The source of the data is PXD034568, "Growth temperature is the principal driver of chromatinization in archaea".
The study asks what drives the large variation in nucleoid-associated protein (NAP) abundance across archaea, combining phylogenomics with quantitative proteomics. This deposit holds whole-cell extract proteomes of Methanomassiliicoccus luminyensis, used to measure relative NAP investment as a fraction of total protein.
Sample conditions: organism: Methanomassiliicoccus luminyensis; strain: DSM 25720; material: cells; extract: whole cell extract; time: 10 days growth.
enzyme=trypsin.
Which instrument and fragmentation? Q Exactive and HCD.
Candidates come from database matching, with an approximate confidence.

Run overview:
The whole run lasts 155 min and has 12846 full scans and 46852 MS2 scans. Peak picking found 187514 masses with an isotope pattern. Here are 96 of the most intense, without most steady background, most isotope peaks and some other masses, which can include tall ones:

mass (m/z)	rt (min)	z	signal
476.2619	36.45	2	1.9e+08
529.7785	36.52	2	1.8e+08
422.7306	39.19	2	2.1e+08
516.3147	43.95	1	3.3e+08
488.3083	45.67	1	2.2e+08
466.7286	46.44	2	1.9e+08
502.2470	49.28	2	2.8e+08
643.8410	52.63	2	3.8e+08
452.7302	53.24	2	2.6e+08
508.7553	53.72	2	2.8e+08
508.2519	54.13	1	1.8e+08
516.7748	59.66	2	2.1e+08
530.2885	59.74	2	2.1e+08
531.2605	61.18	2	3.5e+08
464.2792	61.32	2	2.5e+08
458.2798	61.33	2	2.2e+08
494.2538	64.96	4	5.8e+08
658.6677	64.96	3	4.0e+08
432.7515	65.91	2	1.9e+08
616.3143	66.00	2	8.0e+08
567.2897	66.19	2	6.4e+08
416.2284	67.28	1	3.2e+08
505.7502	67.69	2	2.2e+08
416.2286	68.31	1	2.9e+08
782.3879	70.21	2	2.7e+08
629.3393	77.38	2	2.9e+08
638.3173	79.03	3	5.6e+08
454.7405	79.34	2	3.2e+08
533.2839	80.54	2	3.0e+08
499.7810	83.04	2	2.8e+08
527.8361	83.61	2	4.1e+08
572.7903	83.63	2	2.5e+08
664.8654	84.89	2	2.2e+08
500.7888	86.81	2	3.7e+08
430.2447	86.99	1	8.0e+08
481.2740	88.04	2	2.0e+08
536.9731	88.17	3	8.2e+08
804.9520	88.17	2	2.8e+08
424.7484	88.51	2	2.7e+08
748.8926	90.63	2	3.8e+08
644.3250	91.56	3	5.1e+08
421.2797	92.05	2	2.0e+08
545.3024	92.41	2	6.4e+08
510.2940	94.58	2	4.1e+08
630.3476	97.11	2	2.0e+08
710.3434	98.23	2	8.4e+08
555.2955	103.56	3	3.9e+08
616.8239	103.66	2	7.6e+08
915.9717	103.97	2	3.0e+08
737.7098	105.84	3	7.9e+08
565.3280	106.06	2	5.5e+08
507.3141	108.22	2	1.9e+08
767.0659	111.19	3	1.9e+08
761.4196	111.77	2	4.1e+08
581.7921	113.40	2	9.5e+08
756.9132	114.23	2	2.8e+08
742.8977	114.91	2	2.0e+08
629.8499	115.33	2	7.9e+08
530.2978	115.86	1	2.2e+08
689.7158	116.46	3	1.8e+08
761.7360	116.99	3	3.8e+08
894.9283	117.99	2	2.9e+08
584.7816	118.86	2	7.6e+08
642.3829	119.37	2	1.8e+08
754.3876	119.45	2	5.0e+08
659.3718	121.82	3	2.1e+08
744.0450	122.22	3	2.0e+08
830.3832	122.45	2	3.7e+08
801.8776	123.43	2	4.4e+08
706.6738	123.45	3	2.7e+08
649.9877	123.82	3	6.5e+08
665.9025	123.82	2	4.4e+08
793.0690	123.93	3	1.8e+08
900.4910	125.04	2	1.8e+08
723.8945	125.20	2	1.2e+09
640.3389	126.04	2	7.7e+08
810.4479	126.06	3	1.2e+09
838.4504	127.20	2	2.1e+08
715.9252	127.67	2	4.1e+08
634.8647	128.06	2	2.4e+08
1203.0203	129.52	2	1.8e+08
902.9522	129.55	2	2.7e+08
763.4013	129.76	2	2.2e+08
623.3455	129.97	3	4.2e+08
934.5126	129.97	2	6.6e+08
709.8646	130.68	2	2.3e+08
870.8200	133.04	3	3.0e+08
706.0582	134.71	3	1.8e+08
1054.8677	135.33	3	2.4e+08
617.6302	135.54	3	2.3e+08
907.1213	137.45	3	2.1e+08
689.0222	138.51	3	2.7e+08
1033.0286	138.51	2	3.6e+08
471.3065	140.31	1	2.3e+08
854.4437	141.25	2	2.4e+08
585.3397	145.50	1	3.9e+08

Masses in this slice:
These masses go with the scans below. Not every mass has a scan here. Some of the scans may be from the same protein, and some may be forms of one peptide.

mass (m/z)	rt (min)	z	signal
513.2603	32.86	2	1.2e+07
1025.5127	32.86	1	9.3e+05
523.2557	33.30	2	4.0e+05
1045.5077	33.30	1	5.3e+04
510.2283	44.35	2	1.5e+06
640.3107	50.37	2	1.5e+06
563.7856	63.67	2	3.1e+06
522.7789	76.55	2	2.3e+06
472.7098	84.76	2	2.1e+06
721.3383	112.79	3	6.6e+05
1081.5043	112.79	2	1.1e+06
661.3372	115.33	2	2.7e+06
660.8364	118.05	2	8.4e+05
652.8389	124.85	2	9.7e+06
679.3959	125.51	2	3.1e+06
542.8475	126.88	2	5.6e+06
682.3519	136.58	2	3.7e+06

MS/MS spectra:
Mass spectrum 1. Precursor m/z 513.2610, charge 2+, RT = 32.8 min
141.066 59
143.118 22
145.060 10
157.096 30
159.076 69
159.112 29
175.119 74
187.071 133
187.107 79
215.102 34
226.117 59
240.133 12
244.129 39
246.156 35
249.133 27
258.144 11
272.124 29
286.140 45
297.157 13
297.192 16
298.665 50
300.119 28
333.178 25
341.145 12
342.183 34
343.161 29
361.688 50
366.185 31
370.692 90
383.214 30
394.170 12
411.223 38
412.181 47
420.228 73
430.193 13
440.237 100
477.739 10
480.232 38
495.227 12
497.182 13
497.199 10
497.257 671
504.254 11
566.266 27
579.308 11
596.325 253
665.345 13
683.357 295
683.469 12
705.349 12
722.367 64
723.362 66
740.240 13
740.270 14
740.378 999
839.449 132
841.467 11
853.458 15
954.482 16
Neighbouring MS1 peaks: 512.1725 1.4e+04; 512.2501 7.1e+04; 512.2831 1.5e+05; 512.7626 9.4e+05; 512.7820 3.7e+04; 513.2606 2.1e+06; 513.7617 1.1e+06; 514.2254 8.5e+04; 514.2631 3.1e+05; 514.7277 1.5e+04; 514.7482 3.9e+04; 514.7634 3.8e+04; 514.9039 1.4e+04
Interpreted peaks: [(145.060, "internal GS"), (157.096, "internal VG"), (159.076, "a2"), (159.112, "internal SV-CO"), (175.119, "y1"), (187.071, "b2"), (187.107, "internal SV"), (215.102, "internal DV"), (226.117, "internal VGS-H2O"), (244.129, "internal VGS"), (246.156, "y2"), (249.133, "y5 2+"), (258.144, "a3"), (272.124, "internal DVG"), (286.140, "b3"), (298.665, "y6 2+"), (333.178, "y7-H2O 2+"), (342.183, "y7 2+"), (343.161, "b4"), (361.688, "y8-H2O 2+"), (366.185, "y3-NH3"), (370.692, "y8 2+"), (383.214, "y3"), (411.223, "y9-H2O 2+"), (412.181, "b5-H2O"), (420.228, "y9 2+"), (430.193, "b5"), (440.237, "y4"), (477.739, "y10 2+"), (480.232, "y5-NH3"), (497.257, "y5"), (504.254, "p-H2O 2+"), (596.325, "y6"), (665.345, "y7-H2O"), (683.357, "y7"), (722.367, "y8-H2O"), (740.378, "y8"), (839.449, "y9"), (954.482, "y10")]
Candidates, best first: {"ADVGSVGGHAR": 0.99}

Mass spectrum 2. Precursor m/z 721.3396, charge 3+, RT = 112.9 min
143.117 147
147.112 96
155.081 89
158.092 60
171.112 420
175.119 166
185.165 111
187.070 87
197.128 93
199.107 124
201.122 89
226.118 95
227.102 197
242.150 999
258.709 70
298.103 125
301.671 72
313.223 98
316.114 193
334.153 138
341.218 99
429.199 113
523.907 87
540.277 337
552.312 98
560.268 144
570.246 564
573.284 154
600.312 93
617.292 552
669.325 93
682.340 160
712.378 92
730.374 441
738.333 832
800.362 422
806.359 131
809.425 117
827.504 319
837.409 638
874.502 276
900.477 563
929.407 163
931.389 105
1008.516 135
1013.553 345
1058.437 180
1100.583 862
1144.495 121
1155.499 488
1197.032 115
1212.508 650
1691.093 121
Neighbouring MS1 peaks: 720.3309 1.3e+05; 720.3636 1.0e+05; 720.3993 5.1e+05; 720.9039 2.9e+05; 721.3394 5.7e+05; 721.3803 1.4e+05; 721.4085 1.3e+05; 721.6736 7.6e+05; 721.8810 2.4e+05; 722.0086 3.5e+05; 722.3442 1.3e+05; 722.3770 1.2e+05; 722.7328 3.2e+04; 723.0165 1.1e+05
Interpreted peaks: [(158.092, "y1-NH3"), (175.119, "y1"), (334.153, "b6 2+"), (341.218, "internal AVLG"), (540.277, "y4"), (570.246, "b5"), (669.325, "y5"), (738.333, "b7"), (800.362, "y6"), (837.409, "b8"), (929.407, "y7"), (1058.437, "y8"), (1155.499, "y9"), (1212.508, "y10")]
Candidates, best first: {"HGPFMPAVLGPEEMEYTTR": 0.99}

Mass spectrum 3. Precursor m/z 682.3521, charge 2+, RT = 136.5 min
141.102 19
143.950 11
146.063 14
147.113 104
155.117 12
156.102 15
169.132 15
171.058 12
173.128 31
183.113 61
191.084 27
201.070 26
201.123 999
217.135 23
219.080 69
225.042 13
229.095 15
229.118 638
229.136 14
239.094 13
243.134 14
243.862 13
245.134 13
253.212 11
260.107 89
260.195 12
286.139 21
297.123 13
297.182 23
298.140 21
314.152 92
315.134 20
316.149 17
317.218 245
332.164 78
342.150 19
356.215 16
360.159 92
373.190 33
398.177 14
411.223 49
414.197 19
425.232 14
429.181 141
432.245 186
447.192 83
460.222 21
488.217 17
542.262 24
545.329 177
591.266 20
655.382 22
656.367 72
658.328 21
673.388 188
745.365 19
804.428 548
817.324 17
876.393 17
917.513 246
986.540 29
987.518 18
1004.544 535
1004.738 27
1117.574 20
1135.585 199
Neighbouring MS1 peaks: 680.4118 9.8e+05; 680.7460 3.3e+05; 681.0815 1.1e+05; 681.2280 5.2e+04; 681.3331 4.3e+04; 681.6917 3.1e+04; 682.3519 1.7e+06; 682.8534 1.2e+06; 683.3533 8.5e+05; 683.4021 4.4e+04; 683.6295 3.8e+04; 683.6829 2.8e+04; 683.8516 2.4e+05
Interpreted peaks: [(147.113, "y1"), (191.084, "internal MS-CO"), (201.070, "internal MS-H2O"), (201.123, "a2"), (217.135, "internal LM-CO"), (219.080, "internal MS"), (229.118, "b2"), (245.134, "internal LM"), (260.107, "internal MQ"), (260.195, "y2"), (286.139, "internal LDG"), (317.218, "y3"), (332.164, "a3"), (342.150, "b3-H2O"), (360.159, "b3"), (373.190, "internal LMQ"), (414.197, "internal QLDG"), (429.181, "b4-H2O"), (432.245, "y4"), (447.192, "b4"), (460.222, "internal SLMQ"), (488.217, "internal MQLD"), (542.262, "b5-H2O"), (545.329, "y5"), (655.382, "y6-H2O"), (656.367, "y6-NH3"), (673.388, "y6"), (804.428, "y7"), (917.513, "y8"), (986.540, "y9-H2O"), (987.518, "y9-NH3"), (1004.544, "y9"), (1117.574, "y10-H2O"), (1135.585, "y10")]
Candidates, best first: {"DLMSLMQLDGIK": 0.99}

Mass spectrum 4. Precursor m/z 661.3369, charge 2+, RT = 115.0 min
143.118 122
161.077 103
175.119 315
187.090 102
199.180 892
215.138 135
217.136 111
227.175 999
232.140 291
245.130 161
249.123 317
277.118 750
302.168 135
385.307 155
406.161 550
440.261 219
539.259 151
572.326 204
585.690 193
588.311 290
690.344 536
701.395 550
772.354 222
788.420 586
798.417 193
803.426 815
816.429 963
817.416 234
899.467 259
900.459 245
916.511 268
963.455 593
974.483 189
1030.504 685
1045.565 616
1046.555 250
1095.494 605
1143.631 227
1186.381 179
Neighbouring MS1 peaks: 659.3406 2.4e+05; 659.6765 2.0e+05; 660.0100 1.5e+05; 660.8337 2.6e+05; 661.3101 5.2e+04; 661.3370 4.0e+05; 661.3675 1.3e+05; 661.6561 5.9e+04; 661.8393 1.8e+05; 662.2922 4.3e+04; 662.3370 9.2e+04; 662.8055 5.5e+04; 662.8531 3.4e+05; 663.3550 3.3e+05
Interpreted peaks: [(175.119, "y1"), (199.180, "a2"), (227.175, "b2"), (232.140, "y2"), (588.311, "y5"), (701.395, "y6"), (798.417, "y7-H2O"), (816.429, "y7"), (963.455, "y8"), (1030.504, "y9-CH4SO")]
Candidates, best first: {"LLMM(ox)DLNEIGR at M+1": 0.99}

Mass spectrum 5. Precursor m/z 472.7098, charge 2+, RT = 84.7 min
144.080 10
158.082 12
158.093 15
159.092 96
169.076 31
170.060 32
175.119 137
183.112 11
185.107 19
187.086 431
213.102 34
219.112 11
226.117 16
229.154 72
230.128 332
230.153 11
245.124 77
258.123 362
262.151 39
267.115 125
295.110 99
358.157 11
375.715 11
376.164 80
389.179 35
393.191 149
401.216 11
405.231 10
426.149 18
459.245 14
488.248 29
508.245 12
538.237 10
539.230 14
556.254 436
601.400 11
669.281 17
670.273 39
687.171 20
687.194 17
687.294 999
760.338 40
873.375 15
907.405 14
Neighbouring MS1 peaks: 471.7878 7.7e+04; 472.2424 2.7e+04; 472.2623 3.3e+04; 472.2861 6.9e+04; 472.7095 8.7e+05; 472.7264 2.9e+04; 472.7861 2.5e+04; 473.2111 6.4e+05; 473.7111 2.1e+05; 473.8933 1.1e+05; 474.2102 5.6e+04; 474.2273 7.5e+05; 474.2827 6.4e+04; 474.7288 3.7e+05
Interpreted peaks: [(158.093, "y1-NH3"), (159.092, "imm. W"), (175.119, "y1"), (230.128, "a2"), (245.124, "y2-NH3"), (258.123, "b2"), (262.151, "y2"), (267.115, "internal MY-CO"), (295.110, "internal MY"), (376.164, "y3-NH3"), (393.191, "y3"), (426.149, "internal MYM"), (539.230, "y4-NH3"), (556.254, "y4"), (669.281, "y5-H2O"), (670.273, "y5-NH3"), (687.294, "y5"), (873.375, "y6")]
Candidates, best first: {"AWMYMSR": 0.99}

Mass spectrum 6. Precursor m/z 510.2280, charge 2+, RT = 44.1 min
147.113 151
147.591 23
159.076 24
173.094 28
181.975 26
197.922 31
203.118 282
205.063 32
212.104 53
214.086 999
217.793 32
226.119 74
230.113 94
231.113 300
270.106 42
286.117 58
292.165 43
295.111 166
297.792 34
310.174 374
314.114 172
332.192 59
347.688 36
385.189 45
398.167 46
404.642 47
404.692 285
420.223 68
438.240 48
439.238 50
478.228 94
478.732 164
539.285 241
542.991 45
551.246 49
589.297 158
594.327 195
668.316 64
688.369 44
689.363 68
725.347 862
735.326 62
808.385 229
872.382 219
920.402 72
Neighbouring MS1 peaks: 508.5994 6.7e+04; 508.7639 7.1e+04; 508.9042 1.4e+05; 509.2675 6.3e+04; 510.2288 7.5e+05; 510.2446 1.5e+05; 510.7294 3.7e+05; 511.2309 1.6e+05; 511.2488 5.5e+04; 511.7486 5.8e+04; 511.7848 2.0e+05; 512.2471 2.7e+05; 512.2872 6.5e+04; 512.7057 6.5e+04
Interpreted peaks: [(147.113, "y1"), (231.113, "b2-CH4SO"), (292.165, "y2-H2O"), (295.111, "b2"), (310.174, "y2"), (420.223, "y3-H2O"), (438.240, "y3"), (478.228, "p-CH4SO 2+"), (539.285, "y4"), (668.316, "y5"), (725.347, "y6"), (808.385, "y7-CH4SO"), (872.382, "y7")]
Candidates, best first: {"FM(ox)GETQYK": 0.99}

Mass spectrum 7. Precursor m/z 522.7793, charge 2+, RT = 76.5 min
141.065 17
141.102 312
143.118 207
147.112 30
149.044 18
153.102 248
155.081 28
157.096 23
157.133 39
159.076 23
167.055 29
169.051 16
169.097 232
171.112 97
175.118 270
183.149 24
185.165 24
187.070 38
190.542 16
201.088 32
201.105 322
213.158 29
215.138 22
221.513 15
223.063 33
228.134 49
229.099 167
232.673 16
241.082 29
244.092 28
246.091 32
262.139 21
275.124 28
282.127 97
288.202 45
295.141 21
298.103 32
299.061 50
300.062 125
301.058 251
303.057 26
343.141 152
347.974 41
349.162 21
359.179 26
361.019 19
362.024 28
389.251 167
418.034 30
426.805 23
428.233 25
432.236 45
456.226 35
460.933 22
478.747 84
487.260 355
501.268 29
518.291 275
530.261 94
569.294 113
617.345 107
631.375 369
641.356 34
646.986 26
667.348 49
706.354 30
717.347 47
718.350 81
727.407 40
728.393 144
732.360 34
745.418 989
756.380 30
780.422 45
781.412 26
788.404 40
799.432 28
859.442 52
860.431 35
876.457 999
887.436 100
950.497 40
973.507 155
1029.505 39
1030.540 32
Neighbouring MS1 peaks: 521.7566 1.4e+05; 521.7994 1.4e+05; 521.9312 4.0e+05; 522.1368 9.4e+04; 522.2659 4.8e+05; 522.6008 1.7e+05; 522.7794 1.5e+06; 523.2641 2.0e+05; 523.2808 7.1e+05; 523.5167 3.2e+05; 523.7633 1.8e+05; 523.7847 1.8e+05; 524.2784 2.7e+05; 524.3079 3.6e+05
Interpreted peaks: [(141.102, "a2"), (169.097, "b2"), (175.118, "y1"), (201.105, "internal PM-CO"), (215.138, "internal TI"), (228.134, "internal NL"), (229.099, "internal PM"), (246.091, "internal MN"), (282.127, "b3-H2O"), (288.202, "y2"), (343.141, "internal PMN"), (389.251, "y3"), (456.226, "internal PMNL"), (478.747, "y8-NH3 2+"), (487.260, "y8 2+"), (501.268, "y4-NH3"), (518.291, "y4"), (631.375, "y5"), (727.407, "y6-H2O"), (728.393, "y6-NH3"), (745.418, "y6"), (876.457, "y7"), (973.507, "y8")]
Candidates, best first: {"APMNLETIR": 0.99}

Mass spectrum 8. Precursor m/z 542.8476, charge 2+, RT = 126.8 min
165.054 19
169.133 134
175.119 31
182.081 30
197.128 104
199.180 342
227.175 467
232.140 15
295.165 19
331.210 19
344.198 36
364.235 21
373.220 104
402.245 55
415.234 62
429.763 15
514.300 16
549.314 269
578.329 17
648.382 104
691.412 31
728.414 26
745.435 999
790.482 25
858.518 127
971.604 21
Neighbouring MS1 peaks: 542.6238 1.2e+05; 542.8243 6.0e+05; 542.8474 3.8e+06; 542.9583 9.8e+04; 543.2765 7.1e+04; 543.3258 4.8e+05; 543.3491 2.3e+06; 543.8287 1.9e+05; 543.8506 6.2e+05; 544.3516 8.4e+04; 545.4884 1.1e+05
Interpreted peaks: [(169.133, "internal PV-CO"), (175.119, "y1"), (197.128, "internal PV"), (199.180, "a2"), (227.175, "b2"), (232.140, "y2"), (331.210, "y3"), (344.198, "internal PVF"), (373.220, "y7 2+"), (402.245, "y4"), (415.234, "internal PVFA"), (429.763, "y8 2+"), (514.300, "internal PVFAV"), (549.314, "y5"), (648.382, "y6"), (728.414, "y7-NH3"), (745.435, "y7"), (858.518, "y8"), (971.604, "y9")]
Candidates, best first: {"ILIPVFAVGR": 0.99}

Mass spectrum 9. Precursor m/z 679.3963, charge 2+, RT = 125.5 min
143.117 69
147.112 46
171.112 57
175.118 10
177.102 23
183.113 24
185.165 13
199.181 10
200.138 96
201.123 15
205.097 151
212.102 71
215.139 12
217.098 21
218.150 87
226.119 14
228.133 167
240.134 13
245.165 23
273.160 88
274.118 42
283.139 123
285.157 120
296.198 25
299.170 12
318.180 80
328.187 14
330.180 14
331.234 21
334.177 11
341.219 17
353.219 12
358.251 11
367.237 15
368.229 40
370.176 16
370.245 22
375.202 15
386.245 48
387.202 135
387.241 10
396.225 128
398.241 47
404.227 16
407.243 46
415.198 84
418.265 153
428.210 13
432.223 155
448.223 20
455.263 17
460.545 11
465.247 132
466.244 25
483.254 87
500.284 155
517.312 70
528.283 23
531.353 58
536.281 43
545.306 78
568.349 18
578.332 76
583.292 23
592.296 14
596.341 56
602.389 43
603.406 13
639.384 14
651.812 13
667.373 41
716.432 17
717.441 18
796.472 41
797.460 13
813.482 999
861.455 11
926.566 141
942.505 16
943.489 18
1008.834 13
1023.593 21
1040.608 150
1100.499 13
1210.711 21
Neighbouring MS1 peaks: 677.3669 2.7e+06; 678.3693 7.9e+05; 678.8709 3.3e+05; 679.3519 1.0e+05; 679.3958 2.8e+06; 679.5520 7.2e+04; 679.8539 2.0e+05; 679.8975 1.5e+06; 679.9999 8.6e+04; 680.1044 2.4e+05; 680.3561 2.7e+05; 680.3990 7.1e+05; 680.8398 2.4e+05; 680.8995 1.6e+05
Interpreted peaks: [(143.117, "internal GL-CO"), (147.112, "y1"), (171.112, "internal GL"), (177.102, "a2"), (200.138, "y2-H2O"), (201.123, "y2-NH3"), (205.097, "b2"), (212.102, "internal PN"), (218.150, "y2"), (228.133, "internal LN"), (283.139, "internal PNA"), (285.157, "internal GLN"), (299.170, "internal NAL"), (318.180, "b3"), (331.234, "y3"), (341.219, "internal LNL"), (396.225, "internal LPNA"), (398.241, "y8-H2O 2+"), (404.227, "a4"), (407.243, "y8 2+"), (415.198, "b4-NH3"), (418.265, "y4"), (432.223, "b4"), (483.254, "internal PNALS"), (517.312, "a5"), (528.283, "b5-NH3"), (531.353, "y5"), (545.306, "b5"), (568.349, "y11-H2O 2+"), (596.341, "internal PNALSI"), (602.389, "y6"), (716.432, "y7"), (813.482, "y8"), (926.566, "y9"), (1023.593, "y10-NH3"), (1040.608, "y10"), (1210.711, "y12")]
Candidates, best first: {"FGLNLPNALSIAK": 0.99}

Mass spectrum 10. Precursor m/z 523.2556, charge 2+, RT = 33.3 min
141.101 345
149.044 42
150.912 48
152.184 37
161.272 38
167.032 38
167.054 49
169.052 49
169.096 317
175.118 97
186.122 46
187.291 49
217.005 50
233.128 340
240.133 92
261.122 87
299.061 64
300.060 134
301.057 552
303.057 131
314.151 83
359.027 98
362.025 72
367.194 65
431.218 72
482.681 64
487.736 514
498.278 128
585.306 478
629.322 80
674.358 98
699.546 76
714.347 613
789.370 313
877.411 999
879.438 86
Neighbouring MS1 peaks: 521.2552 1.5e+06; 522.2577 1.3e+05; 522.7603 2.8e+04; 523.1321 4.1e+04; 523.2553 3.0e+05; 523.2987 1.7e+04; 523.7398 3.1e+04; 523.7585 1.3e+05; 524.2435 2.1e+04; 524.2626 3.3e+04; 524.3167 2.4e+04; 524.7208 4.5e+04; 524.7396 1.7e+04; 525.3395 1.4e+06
Interpreted peaks: [(141.101, "a2"), (169.096, "b2"), (175.118, "y1"), (233.128, "internal PY-CO"), (261.122, "internal PY"), (314.151, "b3-H2O"), (487.736, "y8 2+"), (498.278, "y4"), (585.306, "y5"), (714.347, "y6"), (877.411, "y7")]
Candidates, best first: {"APYESSHVR": 0.95}

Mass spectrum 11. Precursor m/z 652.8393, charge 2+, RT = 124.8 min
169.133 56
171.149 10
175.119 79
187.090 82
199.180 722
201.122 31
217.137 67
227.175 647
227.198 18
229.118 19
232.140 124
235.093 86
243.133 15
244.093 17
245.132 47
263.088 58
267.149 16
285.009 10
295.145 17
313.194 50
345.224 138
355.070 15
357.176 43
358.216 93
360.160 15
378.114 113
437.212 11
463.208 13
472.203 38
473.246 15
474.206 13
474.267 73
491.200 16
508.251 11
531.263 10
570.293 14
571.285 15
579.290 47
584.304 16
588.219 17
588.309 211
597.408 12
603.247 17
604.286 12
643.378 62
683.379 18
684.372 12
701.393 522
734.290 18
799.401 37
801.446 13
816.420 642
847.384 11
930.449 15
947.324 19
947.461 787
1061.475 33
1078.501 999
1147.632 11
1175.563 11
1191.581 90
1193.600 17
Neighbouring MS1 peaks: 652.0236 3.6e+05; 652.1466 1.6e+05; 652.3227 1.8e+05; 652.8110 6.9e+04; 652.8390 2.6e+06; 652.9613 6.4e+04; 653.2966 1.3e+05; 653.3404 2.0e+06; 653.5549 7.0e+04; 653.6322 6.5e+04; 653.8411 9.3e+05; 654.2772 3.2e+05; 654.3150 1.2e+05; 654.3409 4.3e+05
Interpreted peaks: [(175.119, "y1"), (199.180, "a2"), (201.122, "internal DL-CO"), (217.137, "internal LM-CO"), (227.175, "b2"), (229.118, "internal DL"), (232.140, "y2"), (235.093, "internal MM-CO"), (243.133, "internal EI"), (244.093, "internal NE"), (245.132, "internal LM"), (263.088, "internal MM"), (345.224, "y3"), (357.176, "internal LNE"), (358.216, "b3"), (360.160, "internal MDL"), (378.114, "internal MMD"), (472.203, "internal DLNE"), (474.267, "y4"), (491.200, "internal LMMD"), (570.293, "y5-H2O"), (571.285, "y5-NH3"), (588.309, "y5"), (604.286, "b5"), (683.379, "y6-H2O"), (684.372, "y6-NH3"), (701.393, "y6"), (816.420, "y7"), (947.461, "y8"), (1061.475, "y9-NH3"), (1078.501, "y9"), (1191.581, "y10")]
Candidates, best first: {"LLMMDLNEIGR": 0.99}

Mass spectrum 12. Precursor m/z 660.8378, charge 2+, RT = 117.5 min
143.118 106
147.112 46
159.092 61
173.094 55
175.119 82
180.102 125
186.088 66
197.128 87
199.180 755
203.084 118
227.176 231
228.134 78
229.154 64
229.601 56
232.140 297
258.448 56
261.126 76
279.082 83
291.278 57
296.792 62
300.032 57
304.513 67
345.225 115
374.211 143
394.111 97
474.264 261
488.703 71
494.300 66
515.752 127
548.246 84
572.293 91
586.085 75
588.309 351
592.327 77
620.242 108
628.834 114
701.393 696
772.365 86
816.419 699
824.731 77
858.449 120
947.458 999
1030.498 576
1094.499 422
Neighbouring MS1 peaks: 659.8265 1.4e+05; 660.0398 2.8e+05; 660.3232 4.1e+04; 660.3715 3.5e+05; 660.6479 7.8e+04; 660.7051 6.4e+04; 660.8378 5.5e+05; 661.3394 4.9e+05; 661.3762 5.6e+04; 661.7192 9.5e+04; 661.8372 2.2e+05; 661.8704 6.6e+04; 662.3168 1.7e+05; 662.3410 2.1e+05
Against scan 11, the neutral mass is about 16.00 Da heavier. Shared peaks include that scan's y1, y2, y3, y4, y5, y6, y7 and y8. Shifted by that mass: scan 11's b3 to 374.211, y9 to 1094.499.
Interpreted peaks: [(175.119, "y1"), (199.180, "a2"), (227.176, "b2"), (228.134, "internal LN"), (232.140, "y2"), (261.126, "internal LM(ox)"), (279.082, "internal M(ox)M"), (345.225, "y3"), (374.211, "b3"), (394.111, "internal M(ox)MD"), (474.264, "y4"), (588.309, "y5"), (628.834, "p-CH4SO 2+"), (701.393, "y6"), (816.419, "y7"), (947.458, "y8"), (1030.498, "y9-CH4SO"), (1094.499, "y9")]
Candidates, best first: {"LLM(ox)MDLNEIGR": 0.99}

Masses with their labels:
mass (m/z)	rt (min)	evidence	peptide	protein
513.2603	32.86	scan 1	ADVGSVGGHAR	fbp
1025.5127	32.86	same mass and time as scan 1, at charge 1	ADVGSVGGHAR	fbp
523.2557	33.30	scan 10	APYESSHVR	fttA
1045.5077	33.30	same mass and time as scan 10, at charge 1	APYESSHVR	fttA
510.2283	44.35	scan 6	FM(ox)GETQYK	atpC
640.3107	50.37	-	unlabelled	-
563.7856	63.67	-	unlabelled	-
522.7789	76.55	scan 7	APMNLETIR	fttA
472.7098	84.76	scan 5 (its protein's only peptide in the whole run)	AWMYMSR	Methyl-coenzyme M reductase subunit gamma (M9SFZ4) (rests on one peptide)
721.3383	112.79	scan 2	HGPFMPAVLGPEEMEYTTR	fbp
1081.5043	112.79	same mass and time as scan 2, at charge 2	HGPFMPAVLGPEEMEYTTR	fbp
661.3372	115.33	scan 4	LLMM(ox)DLNEIGR at M+1	atpC
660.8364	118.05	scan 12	LLM(ox)MDLNEIGR	atpC
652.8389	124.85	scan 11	LLMMDLNEIGR	atpC
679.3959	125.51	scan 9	FGLNLPNALSIAK	Ribonucleoside-triphosphate reductase class III catalytic subunit (R9T6P6)
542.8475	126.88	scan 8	ILIPVFAVGR	fttA
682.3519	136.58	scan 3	DLMSLMQLDGIK	fttA

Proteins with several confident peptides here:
- Scans 1 and 2: 2 peptides of Fructose-1,6-bisphosphate aldolase/phosphatase (fbp, R9TA35, Methanomassiliicoccus intestinalis). These scans cover residues 12-22 and 347-365 of its 380 residues.
- Scans 3, 7, 8 and 10: 4 peptides of Transcription termination factor FttA (fttA, R9T7G5, Methanomassiliicoccus intestinalis). These scans cover residues 270-281, 290-298, 410-419 and 625-633 of its 635 residues.
- Scans 4, 6, 11 and 12: 2 peptides of A-type ATP synthase subunit C (atpC, R9T6Y3, Methanomassiliicoccus intestinalis). These scans cover residues 35-53 of its 355 residues.